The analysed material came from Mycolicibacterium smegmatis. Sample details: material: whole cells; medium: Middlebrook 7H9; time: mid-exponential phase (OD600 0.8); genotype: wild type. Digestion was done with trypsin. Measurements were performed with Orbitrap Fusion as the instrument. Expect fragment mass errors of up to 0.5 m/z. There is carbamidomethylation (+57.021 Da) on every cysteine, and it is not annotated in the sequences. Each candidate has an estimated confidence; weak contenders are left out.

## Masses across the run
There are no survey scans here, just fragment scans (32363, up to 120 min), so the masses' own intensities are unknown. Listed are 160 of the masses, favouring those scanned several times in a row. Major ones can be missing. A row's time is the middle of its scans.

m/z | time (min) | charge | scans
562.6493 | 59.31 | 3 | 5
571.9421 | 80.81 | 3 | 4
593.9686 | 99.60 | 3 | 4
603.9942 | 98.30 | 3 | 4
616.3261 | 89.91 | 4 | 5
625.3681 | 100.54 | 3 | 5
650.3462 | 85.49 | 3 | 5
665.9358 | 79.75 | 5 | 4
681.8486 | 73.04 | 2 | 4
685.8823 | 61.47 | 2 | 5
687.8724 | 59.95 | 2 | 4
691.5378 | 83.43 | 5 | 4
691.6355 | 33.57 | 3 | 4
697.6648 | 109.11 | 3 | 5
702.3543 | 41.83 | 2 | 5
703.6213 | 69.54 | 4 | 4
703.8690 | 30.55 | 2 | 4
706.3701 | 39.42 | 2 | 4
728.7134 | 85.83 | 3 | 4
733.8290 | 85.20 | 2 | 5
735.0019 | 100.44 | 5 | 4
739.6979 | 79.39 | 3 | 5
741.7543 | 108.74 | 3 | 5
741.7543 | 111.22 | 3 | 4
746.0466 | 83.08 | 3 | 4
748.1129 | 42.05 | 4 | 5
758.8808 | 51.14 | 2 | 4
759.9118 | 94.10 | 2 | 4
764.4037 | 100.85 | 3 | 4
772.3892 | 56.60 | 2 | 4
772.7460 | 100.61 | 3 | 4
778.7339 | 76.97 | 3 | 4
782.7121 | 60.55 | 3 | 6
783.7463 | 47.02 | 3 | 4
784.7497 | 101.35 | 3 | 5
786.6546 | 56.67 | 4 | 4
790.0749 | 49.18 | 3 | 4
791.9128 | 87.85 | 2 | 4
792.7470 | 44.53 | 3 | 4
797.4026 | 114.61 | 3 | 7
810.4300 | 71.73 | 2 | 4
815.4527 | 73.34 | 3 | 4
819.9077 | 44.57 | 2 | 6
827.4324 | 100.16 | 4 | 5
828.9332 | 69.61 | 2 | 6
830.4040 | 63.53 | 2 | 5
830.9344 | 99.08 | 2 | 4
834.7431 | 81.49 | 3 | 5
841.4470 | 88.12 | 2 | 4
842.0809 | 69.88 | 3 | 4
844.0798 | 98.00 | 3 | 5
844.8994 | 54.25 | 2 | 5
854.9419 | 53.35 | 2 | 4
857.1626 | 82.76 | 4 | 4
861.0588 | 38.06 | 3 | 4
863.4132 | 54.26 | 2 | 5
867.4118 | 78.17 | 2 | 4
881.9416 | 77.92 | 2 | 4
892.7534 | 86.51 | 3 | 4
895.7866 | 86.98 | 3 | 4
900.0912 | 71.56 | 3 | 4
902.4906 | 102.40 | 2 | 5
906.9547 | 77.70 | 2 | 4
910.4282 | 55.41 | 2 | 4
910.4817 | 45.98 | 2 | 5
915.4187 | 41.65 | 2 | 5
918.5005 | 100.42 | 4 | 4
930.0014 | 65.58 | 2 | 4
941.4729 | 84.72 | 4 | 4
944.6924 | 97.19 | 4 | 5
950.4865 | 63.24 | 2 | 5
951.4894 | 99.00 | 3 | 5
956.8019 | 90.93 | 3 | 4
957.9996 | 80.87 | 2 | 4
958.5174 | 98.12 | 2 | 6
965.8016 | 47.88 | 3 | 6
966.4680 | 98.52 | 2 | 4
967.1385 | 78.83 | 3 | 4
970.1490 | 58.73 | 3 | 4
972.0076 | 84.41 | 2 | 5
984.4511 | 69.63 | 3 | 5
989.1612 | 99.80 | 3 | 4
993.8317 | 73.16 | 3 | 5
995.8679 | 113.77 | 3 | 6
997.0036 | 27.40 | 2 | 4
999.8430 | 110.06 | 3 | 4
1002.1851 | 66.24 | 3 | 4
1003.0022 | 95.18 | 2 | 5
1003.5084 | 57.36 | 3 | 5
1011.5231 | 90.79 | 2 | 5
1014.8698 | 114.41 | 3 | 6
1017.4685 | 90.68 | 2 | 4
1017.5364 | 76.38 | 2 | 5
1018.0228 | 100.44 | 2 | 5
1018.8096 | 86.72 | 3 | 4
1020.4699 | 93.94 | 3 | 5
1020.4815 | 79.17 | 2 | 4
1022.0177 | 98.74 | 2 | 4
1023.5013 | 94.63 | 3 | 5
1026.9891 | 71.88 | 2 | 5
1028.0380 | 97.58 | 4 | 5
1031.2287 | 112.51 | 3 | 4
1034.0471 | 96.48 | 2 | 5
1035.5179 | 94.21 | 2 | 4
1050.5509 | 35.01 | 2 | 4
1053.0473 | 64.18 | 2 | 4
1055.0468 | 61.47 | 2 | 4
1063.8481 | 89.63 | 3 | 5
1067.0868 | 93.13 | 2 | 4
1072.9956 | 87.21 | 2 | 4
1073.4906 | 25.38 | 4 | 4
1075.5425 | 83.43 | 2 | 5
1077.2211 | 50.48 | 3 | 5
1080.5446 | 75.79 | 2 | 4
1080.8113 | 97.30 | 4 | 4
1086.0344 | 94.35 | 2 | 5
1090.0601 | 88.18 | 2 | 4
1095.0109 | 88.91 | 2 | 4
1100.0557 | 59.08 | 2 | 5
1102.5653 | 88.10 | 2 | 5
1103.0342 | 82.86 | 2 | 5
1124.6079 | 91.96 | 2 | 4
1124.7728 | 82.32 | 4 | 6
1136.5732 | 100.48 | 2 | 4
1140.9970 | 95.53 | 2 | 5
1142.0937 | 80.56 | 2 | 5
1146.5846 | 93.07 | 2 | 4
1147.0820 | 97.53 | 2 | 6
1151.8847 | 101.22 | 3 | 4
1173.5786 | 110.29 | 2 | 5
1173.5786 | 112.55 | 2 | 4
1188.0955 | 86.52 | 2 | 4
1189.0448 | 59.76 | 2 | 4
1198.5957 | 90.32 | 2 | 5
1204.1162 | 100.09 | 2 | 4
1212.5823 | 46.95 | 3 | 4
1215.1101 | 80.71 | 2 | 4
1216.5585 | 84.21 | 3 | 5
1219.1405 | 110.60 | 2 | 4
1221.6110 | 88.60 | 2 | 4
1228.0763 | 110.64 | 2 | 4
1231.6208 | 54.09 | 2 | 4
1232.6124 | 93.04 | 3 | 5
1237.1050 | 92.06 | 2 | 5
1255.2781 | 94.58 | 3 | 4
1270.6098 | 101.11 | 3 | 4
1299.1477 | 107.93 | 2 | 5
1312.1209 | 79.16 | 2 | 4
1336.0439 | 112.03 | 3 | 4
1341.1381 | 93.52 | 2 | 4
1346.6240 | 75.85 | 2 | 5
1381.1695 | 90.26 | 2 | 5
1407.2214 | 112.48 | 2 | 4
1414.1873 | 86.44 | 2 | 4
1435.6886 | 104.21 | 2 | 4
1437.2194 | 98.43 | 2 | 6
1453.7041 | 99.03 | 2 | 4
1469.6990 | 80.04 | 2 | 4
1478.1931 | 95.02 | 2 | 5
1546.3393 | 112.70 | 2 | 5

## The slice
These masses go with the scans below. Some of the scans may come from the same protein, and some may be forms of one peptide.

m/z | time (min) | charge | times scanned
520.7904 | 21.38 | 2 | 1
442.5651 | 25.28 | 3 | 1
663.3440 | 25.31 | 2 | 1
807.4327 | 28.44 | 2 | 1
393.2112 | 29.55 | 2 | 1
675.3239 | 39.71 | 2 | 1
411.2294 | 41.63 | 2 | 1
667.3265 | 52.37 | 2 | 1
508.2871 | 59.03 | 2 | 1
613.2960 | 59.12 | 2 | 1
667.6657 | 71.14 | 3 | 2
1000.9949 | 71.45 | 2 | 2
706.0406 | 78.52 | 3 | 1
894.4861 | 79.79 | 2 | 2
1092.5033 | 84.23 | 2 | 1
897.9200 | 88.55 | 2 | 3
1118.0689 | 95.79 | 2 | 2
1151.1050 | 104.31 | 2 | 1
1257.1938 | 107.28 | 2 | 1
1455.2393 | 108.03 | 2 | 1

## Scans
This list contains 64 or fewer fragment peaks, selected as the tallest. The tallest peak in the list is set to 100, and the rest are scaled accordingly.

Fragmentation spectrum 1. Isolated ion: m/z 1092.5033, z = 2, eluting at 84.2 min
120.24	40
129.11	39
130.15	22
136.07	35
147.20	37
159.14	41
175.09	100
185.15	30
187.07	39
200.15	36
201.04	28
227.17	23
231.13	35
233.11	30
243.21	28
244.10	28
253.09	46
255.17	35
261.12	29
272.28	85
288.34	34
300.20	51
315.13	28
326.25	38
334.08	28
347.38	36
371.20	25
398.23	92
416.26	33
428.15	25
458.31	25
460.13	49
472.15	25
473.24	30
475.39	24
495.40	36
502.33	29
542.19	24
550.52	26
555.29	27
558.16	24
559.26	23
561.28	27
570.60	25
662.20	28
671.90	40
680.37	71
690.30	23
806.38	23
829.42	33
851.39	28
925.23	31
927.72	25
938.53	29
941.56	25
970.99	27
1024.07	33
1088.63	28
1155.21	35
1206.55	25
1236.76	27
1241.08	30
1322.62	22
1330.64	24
Rank 1: WIAQTDFNNDEAVGYLGDR [probable]
From: GTPase Obg (obg, A0R149)
Peak assignments: 120.24: imm. F; 136.07: imm. Y; 175.09: y1+; 272.28: a2+; 300.20: b2+; 347.38: y3+; 371.20: b3+; 460.13: y4+; 662.20: y12++ or y6-H2O+; 680.37: y6+; 1322.62: y12+

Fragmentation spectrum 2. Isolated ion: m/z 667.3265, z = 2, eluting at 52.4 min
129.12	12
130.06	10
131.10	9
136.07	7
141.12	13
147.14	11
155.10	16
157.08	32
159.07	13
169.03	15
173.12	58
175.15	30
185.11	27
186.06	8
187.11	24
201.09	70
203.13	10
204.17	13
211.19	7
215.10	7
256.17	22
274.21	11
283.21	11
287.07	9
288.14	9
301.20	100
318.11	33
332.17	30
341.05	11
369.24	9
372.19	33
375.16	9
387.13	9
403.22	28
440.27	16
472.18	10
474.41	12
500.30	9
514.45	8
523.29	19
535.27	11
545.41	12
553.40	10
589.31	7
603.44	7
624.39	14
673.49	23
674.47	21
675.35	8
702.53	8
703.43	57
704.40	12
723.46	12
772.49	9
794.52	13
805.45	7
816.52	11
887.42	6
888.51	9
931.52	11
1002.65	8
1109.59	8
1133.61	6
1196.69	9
Rank 1: AEMADLPAYAPGK [secure]
From: Aromatic amino acid aminotransferase (pat, A0R5X8)
Peak assignments: 129.12: y1-H2O+; 136.07: imm. Y; 147.14: y1+; 173.12: a2+; 187.11: y2-NH3+; 201.09: b2+; 204.17: y2+; 283.21: y3-H2O+; 301.20: y3+; 332.17: b3+; 372.19: y4+; 375.16: a4+; 403.22: b4+; 500.30: b5-H2O+; 535.27: y5+; 589.31: y6-NH3+; 603.44: a6+; 703.43: y7+; 704.40: y7+ 13C; 816.52: y8+; 931.52: y9+; 1002.65: y10+; 1133.61: y11+

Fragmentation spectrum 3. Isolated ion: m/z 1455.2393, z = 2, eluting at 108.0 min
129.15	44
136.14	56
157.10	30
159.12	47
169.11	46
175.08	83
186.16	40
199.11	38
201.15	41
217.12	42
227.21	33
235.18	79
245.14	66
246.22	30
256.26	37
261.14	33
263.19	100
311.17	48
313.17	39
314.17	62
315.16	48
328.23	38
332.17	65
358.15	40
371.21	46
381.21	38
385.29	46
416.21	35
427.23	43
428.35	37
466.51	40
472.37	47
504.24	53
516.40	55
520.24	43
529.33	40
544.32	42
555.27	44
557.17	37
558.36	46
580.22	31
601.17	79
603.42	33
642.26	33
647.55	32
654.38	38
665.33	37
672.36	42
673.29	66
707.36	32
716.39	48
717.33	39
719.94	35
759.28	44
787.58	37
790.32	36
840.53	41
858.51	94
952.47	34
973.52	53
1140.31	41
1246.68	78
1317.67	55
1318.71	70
Rank 1: VYVPFSATSVSQAAAIACLDAADELLAR [probable]
From: Aromatic amino acid aminotransferase (pat, A0R5X8)
Peak assignments: 136.14: imm. Y; 157.10: y1-H2O+; 175.08: y1+; 235.18: a2+; 245.14: b2-H2O+; 246.22: y2+; 263.19: b2+; 472.37: y4+; 716.39: y6+; 858.51: y8+; 952.47: b9+; 973.52: y9+; 1246.68: y11+; 1317.67: y12+

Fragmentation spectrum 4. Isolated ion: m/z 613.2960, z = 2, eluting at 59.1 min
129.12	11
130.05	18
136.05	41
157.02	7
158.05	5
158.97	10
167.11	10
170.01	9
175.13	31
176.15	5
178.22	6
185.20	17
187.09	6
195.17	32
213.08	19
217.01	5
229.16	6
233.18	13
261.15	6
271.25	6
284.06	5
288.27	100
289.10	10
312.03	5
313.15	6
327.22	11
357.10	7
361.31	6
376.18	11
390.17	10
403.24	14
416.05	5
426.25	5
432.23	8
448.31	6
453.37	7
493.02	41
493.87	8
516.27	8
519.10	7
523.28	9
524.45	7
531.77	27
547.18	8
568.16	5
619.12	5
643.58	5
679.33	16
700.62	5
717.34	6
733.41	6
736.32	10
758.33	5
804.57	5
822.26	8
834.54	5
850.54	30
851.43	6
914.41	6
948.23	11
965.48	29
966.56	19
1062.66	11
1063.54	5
Rank 1: YPDNGYLDLR [secure]
From: Aromatic amino acid aminotransferase (pat, A0R5X8)
Peak assignments: 157.02: y1-H2O+; 175.13: y1+; 233.18: a2+; 261.15: b2+; 271.25: y2-NH3+; 288.27: y2+; 376.18: b3+; 403.24: y3+; 516.27: y4+; 531.77: y9++; 547.18: b5+; 679.33: y5+; 736.32: y6+; 850.54: y7+; 851.43: y7+ 13C; 965.48: y8+; 966.56: y8+ 13C; 1062.66: y9+; 1063.54: y9+ 13C

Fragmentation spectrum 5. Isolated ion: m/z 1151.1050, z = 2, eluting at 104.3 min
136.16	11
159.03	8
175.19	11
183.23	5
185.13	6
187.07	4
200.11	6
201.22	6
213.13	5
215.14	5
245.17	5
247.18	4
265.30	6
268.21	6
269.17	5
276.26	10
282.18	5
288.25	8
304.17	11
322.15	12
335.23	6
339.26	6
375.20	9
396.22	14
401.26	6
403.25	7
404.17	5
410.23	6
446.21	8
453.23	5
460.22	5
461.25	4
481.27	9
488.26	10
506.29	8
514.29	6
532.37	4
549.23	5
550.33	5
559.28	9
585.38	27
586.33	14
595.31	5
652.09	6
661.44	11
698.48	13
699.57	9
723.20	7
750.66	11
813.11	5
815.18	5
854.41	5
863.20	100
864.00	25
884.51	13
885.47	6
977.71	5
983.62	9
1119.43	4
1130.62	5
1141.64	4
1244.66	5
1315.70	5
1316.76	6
Rank 1: AAGYTLPPSQANFVWLPLAER [secure]
From: Aromatic amino acid aminotransferase (pat, A0R5X8)
Peak assignments: 136.16: imm. Y; 159.03: imm. W; 175.19: y1+; 200.11: b3+; 304.17: y2+; 335.23: a4+; 375.20: y3+; 446.21: b5-H2O+; 488.26: y4+; 549.23: a6+; 559.28: b6-H2O+; 585.38: y5+; 586.33: y5+ 13C; 698.48: y6+; 863.20: y15++; 884.51: y7+; 885.47: y7+ 13C; 983.62: y8+; 1130.62: y9+; 1244.66: y10+; 1315.70: y11+

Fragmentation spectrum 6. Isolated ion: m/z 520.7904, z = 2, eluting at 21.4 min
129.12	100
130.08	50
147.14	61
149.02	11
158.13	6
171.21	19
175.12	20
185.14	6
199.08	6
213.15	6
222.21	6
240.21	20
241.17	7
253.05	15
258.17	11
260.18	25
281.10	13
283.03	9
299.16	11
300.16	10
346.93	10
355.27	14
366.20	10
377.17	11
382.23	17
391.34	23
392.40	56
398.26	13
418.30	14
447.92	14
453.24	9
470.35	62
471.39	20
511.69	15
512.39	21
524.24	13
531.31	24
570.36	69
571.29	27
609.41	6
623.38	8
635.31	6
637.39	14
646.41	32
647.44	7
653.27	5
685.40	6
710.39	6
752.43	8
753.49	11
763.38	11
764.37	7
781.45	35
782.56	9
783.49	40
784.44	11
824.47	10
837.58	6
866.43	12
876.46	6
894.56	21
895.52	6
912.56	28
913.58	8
Rank 1: KEHDLSALK [secure]
From: Acetoacetyl-CoA synthase (MSMEG_6024, A0R511)
Peak assignments: 129.12: y1-H2O+; 147.14: y1+; 240.21: b2-H2O+; 258.17: b2+; 260.18: y2+; 377.17: b3-H2O+; 391.34: b7++; 392.40: y7++; 418.30: y4+; 447.92: b8++ or y8-H2O++; 511.69: parent-H2O++; 531.31: y5+; 623.38: b5+; 646.41: y6+; 647.44: y6+ 13C; 710.39: b6+; 763.38: b7-H2O+; 781.45: b7+; 782.56: b7+ 13C; 783.49: y7+; 784.44: y7+ 13C; 876.46: b8-H2O+; 894.56: b8+; 912.56: y8+; 913.58: y8+ 13C

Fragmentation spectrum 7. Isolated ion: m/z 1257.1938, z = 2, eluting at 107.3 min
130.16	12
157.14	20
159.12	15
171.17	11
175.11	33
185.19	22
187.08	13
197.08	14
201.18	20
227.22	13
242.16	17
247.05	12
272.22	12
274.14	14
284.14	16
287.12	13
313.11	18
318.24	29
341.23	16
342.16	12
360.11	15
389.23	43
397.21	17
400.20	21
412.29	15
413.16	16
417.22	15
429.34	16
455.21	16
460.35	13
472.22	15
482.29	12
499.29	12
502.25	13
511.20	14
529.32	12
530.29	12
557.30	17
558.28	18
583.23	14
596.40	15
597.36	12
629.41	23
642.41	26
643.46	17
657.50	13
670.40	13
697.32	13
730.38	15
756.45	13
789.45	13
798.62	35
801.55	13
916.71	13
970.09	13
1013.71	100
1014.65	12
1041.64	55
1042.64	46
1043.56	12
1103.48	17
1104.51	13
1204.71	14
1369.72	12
Rank 1: FVAAVPPHILVVLDEAYVEYIR [probable]
From: Aromatic amino acid aminotransferase (pat, A0R5X8)
Peak assignments: 157.14: y1-H2O+; 175.11: y1+; 247.05: b2+; 318.24: b3+; 389.23: b4+; 460.35: a5+; 557.30: a6+; 801.55: b8-H2O+; 916.71: y15++; 1013.71: y17++; 1369.72: y11+

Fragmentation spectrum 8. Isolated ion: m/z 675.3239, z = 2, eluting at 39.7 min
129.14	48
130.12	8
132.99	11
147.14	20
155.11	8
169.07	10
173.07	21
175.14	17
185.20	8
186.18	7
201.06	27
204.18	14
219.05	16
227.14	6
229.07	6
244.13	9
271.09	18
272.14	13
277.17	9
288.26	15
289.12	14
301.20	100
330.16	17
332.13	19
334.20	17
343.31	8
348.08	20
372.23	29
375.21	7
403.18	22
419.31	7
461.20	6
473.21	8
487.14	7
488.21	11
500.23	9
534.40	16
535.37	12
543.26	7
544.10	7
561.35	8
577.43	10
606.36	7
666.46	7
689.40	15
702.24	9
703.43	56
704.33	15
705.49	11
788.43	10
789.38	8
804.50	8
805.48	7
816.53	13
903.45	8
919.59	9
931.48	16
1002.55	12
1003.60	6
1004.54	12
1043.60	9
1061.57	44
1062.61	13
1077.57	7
Against scan 2, this peptide measures about 15.99 Da heavier. Shared peaks include that scan's y1+, y2+, y3+, y4+, y7+, y8+, y9+ and y10+. Moved by the same mass: that scan's b3+ to 348.08, b4+ to 419.31.
Rank 1: AEM(ox)ADLPAYAPGK [secure]
From: Aromatic amino acid aminotransferase (pat, A0R5X8)
Peak assignments: 129.14: y1-H2O+; 147.14: y1+; 173.07: a2+; 201.06: b2+; 204.18: y2+; 301.20: y3+; 330.16: b3-H2O+; 348.08: b3+; 372.23: y4+; 419.31: b4+; 606.36: y6+; 666.46: parent-H2O++; 703.43: y7+; 704.33: y7+ 13C; 816.53: y8+; 931.48: y9+; 1002.55: y10+; 1003.60: y10+ 13C

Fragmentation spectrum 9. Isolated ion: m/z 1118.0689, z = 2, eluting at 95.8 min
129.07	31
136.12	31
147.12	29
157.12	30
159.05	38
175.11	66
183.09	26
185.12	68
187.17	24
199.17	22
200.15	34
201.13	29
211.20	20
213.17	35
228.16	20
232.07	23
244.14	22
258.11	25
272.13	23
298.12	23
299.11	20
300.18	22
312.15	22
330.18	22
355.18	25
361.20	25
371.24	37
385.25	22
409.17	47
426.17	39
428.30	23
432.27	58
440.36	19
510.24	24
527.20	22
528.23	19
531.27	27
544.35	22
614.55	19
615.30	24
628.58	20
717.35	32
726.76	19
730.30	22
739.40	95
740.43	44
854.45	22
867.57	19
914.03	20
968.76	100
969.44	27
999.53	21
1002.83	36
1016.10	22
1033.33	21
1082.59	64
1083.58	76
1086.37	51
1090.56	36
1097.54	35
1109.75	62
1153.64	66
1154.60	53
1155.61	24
Rank 1: IGEARPDWLDWAQLSAPGPR [probable]
From: Acetoacetyl-CoA synthase (MSMEG_6024, A0R511)
Peak assignments: 157.12: y1-H2O+; 159.05: imm. W; 175.11: y1+; 272.13: a3+ or y2+; 300.18: b3+; 312.15: y3-NH3+; 371.24: b4+; 426.17: y4+; 510.24: b5-NH3+; 527.20: b5+; 739.40: b7+; 740.43: b7+ 13C; 968.76: y17++; 1033.33: y18++; 1082.59: y10+; 1153.64: b10+; 1154.60: b10+ 13C

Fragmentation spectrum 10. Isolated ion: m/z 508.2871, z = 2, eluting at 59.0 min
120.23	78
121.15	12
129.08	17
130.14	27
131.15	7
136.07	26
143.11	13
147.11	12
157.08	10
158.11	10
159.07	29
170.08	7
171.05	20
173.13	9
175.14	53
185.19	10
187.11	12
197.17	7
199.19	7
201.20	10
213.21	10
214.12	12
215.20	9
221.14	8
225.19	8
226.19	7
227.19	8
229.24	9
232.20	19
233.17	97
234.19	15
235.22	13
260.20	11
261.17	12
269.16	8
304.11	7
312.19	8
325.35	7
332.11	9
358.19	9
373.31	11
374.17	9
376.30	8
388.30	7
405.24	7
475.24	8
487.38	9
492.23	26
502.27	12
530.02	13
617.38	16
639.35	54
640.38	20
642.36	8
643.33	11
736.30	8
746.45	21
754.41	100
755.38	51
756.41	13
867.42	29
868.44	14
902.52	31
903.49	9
Rank 1: LGVEDELLK [probable]
From: GTPase Obg (obg, A0R149)
Peak assignments: 129.08: y1-H2O+; 130.14: y1-NH3+; 143.11: a2+; 147.11: y1+; 171.05: b2+; 260.20: y2+; 373.31: y3+; 502.27: y4+; 617.38: y5+; 643.33: b6+; 746.45: y6+; 902.52: y8+; 903.49: y8+ 13C

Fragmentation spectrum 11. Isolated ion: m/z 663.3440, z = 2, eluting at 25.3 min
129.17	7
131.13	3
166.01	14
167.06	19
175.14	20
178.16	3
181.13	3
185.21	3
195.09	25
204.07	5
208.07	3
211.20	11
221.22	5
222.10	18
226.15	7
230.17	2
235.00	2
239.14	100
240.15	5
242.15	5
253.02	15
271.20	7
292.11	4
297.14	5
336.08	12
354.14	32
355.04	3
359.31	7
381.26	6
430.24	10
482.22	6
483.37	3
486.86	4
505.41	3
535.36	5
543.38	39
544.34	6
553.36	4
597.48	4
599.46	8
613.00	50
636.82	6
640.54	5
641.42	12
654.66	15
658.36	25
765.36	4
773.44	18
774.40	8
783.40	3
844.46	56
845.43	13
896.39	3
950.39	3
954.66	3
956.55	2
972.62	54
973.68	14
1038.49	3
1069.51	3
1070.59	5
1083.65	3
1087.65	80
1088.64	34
Rank 1: THDKADDIAALR [secure]
From: Acetoacetyl-CoA synthase (MSMEG_6024, A0R511)
Peak assignments: 175.14: y1+; 211.20: a2+; 221.22: b2-H2O+; 222.10: b2-NH3+; 239.14: b2+; 271.20: y2-NH3+; 336.08: b3-H2O+; 354.14: b3+; 355.04: b3+ 13C; 359.31: y3+; 430.24: y4+; 482.22: b4+; 486.86: y9++; 543.38: y5+; 553.36: b5+; 613.00: y11++; 641.42: y6-NH3+; 654.66: parent-H2O++; 658.36: y6+; 765.36: b7-H2O+; 773.44: y7+; 774.40: y7+ 13C; 783.40: b7+; 844.46: y8+; 845.43: y8+ 13C; 896.39: b8+; 950.39: b9-NH3+; 972.62: y9+; 973.68: y9+ 13C; 1038.49: b10+; 1069.51: y10-H2O+; 1070.59: y10-NH3+; 1087.65: y10+; 1088.64: y10+ 13C

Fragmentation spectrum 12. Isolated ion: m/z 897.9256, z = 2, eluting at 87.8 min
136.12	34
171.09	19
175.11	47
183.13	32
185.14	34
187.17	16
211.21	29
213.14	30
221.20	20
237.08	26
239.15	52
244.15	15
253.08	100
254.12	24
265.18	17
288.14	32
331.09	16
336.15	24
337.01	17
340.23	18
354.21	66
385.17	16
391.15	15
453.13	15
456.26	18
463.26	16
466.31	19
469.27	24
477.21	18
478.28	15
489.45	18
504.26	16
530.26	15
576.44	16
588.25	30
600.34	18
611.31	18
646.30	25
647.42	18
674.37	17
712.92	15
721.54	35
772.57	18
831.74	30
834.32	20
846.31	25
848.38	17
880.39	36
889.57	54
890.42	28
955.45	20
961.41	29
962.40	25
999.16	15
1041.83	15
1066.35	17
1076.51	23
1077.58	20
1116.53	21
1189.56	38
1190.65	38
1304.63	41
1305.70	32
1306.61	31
Rank 1: DHTHDLDAMLAAITDR [secure]
From: Aromatic amino acid aminotransferase (pat, A0R5X8)
Peak assignments: 175.11: y1+; 253.08: b2+; 336.15: b3-H2O+; 354.21: b3+; 391.15: y3+; 453.13: b8++; 463.26: a4+; 504.26: y4+; 588.25: b5-H2O+; 646.30: y6+; 721.54: y13++; 834.32: b7+; 890.42: y8+; 961.41: y9+; 1076.51: y10+; 1189.56: y11+; 1304.63: y12+; 1305.70: y12+ 13C

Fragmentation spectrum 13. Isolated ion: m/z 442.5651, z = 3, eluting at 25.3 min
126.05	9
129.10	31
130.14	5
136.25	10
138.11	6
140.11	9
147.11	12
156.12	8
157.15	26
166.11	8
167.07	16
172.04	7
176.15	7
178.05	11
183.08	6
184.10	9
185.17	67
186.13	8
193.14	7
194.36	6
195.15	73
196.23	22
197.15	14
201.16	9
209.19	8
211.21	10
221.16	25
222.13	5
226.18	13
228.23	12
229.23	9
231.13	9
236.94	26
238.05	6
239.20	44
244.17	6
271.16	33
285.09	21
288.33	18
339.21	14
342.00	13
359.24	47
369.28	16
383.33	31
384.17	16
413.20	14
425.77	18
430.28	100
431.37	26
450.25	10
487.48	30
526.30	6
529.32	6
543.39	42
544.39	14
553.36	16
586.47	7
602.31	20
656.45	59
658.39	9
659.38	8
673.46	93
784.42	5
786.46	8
Same neutral mass as scan 11, at another charge and at about the same time. Recurring here: that scan's b2+, b5+, y3+, y4+, y5+ and y6+.
Rank 1: THDKADDIAALR [secure]
From: Acetoacetyl-CoA synthase (MSMEG_6024, A0R511)
Peak assignments: 157.15: y1-H2O+; 211.21: a2+; 221.16: b2-H2O+; 239.20: b2+; 288.33: y2+; 359.24: y3+; 383.33: b7-H2O++; 430.28: y4+; 431.37: y4+ 13C; 526.30: y5-NH3+; 543.39: y5+; 553.36: b5+; 658.39: y6+

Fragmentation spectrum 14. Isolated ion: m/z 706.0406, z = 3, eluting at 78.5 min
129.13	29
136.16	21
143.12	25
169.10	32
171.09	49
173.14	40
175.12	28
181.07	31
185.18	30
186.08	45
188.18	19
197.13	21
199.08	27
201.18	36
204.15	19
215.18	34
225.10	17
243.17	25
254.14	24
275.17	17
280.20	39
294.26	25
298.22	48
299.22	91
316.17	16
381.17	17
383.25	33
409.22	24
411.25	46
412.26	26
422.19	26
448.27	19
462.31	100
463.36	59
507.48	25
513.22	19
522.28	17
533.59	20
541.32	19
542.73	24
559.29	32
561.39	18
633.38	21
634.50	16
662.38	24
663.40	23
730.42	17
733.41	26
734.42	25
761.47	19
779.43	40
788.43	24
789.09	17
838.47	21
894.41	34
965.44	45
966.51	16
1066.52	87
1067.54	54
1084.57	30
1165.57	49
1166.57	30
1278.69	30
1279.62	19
Rank 1: LGQLEPTVLVTADGYHFAGK [secure]
From: Acetoacetyl-CoA synthase (MSMEG_6024, A0R511)
Peak assignments: 129.13: y1-H2O+; 136.16: imm. Y; 143.12: a2+; 171.09: b2+; 186.08: y2-H2O+; 204.15: y2+; 275.17: y3+; 280.20: y5++; 299.22: b3+; 422.19: y4+; 541.32: b5+; 559.29: y5+; 761.47: y7-H2O+; 779.43: y7+; 788.43: y15++; 838.47: b8+; 894.41: y8+; 965.44: y9+; 966.51: y9+ 13C; 1066.52: y10+; 1067.54: y10+ 13C; 1165.57: y11+; 1166.57: y11+ 13C; 1278.69: y12+; 1279.62: y12+ 13C

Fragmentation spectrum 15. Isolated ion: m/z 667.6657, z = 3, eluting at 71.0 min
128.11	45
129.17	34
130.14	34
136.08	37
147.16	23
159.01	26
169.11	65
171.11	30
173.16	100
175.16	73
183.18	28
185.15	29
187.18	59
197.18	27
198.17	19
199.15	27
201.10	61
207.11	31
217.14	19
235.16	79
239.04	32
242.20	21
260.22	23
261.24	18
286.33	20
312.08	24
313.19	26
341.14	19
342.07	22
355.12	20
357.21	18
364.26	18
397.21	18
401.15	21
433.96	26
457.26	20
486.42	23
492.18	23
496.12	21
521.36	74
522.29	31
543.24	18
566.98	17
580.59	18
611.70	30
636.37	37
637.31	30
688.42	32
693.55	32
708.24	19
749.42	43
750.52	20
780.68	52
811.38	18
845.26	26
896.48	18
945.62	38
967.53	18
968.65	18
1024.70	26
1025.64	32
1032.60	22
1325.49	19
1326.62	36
Rank 1: VTIGAPHENDAFLDFAQR [secure]
From: Aromatic amino acid aminotransferase (pat, A0R5X8)
Peak assignments: 173.16: a2+; 175.16: y1+; 183.18: b2-H2O+; 201.10: b2+; 357.21: y3-NH3+; 521.36: y4+; 522.29: y4+ 13C; 636.37: y5+; 749.42: y6+; 750.52: y6+ 13C; 780.68: y13++; 896.48: y7+; 967.53: y8+

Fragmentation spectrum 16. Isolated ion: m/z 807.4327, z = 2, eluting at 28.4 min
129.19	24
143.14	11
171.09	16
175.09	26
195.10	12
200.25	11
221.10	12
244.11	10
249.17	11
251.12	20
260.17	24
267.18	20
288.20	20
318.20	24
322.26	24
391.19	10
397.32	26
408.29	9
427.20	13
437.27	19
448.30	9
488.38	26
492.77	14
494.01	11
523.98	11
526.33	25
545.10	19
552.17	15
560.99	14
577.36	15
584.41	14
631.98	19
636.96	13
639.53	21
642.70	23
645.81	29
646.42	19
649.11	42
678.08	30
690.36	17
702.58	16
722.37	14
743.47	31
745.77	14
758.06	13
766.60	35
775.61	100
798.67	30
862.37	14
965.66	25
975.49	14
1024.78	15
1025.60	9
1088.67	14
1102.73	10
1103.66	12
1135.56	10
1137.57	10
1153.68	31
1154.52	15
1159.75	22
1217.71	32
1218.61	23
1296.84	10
Rank 1: GIM(ox)HGHGGVLIEHLK [secure]
From: Acetoacetyl-CoA synthase (MSMEG_6024, A0R511)
Peak assignments: 129.19: y1-H2O+; 143.14: a2+; 171.09: b2+; 260.17: y2+; 318.20: b3+; 397.32: y3+; 427.20: a4+; 437.27: b4-H2O+; 526.33: y4+; 552.17: y10++; 639.53: y5+; 649.11: y12++; 678.08: b13++; 798.67: parent-H2O++; 862.37: b9+; 965.66: y9+; 975.49: b10+; 1088.67: b11+; 1102.73: y10+; 1159.75: y11+; 1217.71: b12+; 1218.61: b12+ 13C; 1296.84: y12+

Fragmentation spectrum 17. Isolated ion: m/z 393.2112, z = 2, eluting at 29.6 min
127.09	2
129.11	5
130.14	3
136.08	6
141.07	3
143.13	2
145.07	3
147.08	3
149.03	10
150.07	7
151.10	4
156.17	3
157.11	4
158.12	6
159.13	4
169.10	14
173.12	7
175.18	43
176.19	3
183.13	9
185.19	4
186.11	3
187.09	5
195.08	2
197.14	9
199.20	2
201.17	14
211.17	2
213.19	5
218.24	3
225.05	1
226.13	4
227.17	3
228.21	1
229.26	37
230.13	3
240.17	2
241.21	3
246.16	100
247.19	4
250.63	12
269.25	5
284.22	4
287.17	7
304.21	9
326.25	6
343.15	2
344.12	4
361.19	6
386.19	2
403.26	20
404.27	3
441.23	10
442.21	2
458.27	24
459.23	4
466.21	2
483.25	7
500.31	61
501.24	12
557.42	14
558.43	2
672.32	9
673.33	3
Rank 1: IDVPDAR [secure]
From: GTPase Obg (obg, A0R149)
Peak assignments: 157.11: y1-H2O+; 158.12: y1-NH3+; 175.18: y1+; 201.17: a2+; 211.17: b2-H2O+; 229.26: b2+; 246.16: y2+; 361.19: y3+; 441.23: y4-NH3+; 442.21: y4-NH3+ 13C; 458.27: y4+; 459.23: y4+ 13C; 557.42: y5+; 558.43: y5+ 13C; 672.32: y6+; 673.33: y6+ 13C

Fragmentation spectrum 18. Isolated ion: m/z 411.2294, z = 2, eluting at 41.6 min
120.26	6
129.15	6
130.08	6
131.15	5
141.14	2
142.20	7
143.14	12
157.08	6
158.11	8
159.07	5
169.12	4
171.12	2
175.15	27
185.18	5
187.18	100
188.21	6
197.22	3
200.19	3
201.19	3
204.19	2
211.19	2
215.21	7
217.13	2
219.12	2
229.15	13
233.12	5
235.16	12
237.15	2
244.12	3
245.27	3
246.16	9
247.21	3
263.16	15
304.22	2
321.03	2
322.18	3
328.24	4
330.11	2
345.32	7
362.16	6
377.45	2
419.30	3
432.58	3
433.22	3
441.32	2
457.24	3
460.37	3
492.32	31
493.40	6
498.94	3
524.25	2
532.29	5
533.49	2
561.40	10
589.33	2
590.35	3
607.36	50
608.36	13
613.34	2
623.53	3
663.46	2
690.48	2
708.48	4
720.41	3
Rank 1: TLDFVAR [secure]
From: Aromatic amino acid aminotransferase (pat, A0R5X8)
Peak assignments: 158.11: y1-NH3+; 175.15: y1+; 187.18: a2+; 197.22: b2-H2O+; 215.21: b2+; 229.15: y2-NH3+; 246.16: y2+; 328.24: y3-NH3+; 330.11: b3+; 345.32: y3+; 492.32: y4+; 493.40: y4+ 13C; 589.33: y5-H2O+; 590.35: y5-NH3+; 607.36: y5+; 608.36: y5+ 13C; 720.41: y6+

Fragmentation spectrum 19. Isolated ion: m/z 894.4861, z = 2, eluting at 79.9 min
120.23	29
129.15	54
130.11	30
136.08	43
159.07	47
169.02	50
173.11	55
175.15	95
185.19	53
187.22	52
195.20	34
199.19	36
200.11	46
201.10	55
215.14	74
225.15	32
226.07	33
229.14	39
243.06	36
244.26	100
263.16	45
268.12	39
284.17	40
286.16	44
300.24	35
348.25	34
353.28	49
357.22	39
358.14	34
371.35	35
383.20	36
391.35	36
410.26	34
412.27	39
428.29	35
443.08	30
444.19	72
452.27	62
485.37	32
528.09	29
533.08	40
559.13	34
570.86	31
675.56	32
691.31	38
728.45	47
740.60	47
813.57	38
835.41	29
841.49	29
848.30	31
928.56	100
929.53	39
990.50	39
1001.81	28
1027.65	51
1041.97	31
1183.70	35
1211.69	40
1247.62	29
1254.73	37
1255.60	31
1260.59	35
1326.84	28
Rank 1: TAAFADALVSLGVKPGDR [secure]
From: Acetoacetyl-CoA synthase (MSMEG_6024, A0R511)
Peak assignments: 120.23: imm. F; 173.11: b2+; 175.15: y1+; 244.26: b3+; 391.35: b4+; 444.19: y4+; 570.86: y11++; 728.45: y7+; 835.41: y17-H2O++ or y17-NH3++; 841.49: y8+; 928.56: y9+; 929.53: y9+ 13C; 1027.65: y10+; 1211.69: y12+; 1326.84: y13+

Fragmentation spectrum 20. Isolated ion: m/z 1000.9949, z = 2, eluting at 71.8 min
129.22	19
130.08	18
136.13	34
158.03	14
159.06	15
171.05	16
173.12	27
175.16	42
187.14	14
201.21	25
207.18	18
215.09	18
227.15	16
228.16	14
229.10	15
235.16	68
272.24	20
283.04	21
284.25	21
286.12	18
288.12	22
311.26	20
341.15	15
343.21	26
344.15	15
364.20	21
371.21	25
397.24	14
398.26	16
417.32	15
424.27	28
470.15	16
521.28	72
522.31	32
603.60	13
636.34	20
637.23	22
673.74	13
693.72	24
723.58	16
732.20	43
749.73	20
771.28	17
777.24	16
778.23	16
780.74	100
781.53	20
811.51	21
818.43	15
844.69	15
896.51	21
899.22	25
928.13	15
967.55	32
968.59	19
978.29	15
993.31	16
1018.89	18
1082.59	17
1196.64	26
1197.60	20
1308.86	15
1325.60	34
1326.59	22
Same neutral mass as scan 15, at another charge. Recurring here: scan 15's b2+, y1+, y4+, y5+, y7+, y8+ and y13++.
Rank 1: VTIGAPHENDAFLDFAQR [secure]
From: Aromatic amino acid aminotransferase (pat, A0R5X8)
Peak assignments: 173.12: a2+; 175.16: y1+; 201.21: b2+; 286.12: y2-NH3+ or a3+; 343.21: a4+; 371.21: b4+; 424.27: b5-H2O+; 521.28: y4+; 522.31: y4+ 13C; 636.34: y5+; 732.20: y12++; 780.74: y13++; 844.69: y15++; 896.51: y7+; 967.55: y8+; 968.59: y8+ 13C; 1082.59: y9+; 1196.64: y10+; 1197.60: y10+ 13C; 1325.60: y11+; 1326.59: y11+ 13C

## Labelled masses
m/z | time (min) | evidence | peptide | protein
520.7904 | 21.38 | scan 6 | KEHDLSALK | Acetoacetyl-CoA synthase (A0R511)
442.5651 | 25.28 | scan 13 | THDKADDIAALR | Acetoacetyl-CoA synthase (A0R511)
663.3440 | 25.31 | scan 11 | THDKADDIAALR | Acetoacetyl-CoA synthase (A0R511)
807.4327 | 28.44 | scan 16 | GIM(ox)HGHGGVLIEHLK | Acetoacetyl-CoA synthase (A0R511)
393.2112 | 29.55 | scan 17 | IDVPDAR | obg
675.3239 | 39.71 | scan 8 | AEM(ox)ADLPAYAPGK | pat
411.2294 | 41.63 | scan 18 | TLDFVAR | pat
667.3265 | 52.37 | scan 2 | AEMADLPAYAPGK | pat
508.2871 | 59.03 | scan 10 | LGVEDELLK | obg
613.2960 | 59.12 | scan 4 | YPDNGYLDLR | pat
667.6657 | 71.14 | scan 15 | VTIGAPHENDAFLDFAQR | pat
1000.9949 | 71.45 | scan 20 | VTIGAPHENDAFLDFAQR | pat
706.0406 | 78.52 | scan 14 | LGQLEPTVLVTADGYHFAGK | Acetoacetyl-CoA synthase (A0R511)
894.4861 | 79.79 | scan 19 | TAAFADALVSLGVKPGDR | Acetoacetyl-CoA synthase (A0R511)
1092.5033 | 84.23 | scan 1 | WIAQTDFNNDEAVGYLGDR | obg
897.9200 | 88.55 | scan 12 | DHTHDLDAMLAAITDR | pat
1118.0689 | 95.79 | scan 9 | IGEARPDWLDWAQLSAPGPR | Acetoacetyl-CoA synthase (A0R511)
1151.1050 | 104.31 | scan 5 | AAGYTLPPSQANFVWLPLAER | pat
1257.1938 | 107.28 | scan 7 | FVAAVPPHILVVLDEAYVEYIR | pat
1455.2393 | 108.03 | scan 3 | VYVPFSATSVSQAAAIACLDAADELLAR | pat

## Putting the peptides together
- Scans 1, 10 and 17: 3 peptides of GTPase Obg (obg, A0R149). These scans cover residues 294-300, 387-405 and 409-417 of its 485 residues.
- Scans 2, 3, 4, 5, 7, 8, 12, 15, 18 and 20: 8 peptides of Aromatic amino acid aminotransferase (pat, A0R5X8). These scans cover residues 7-19, 54-63, 129-144, 169-190, 240-267, 284-311 and 329-346 of its 361 residues.
- Scans 6, 9, 11, 13, 14, 16 and 19: 6 peptides of Acetoacetyl-CoA synthase (MSMEG_6024, A0R511). These scans cover residues 122-139, 180-211, 226-245, 272-286 and 370-378 of its 644 residues.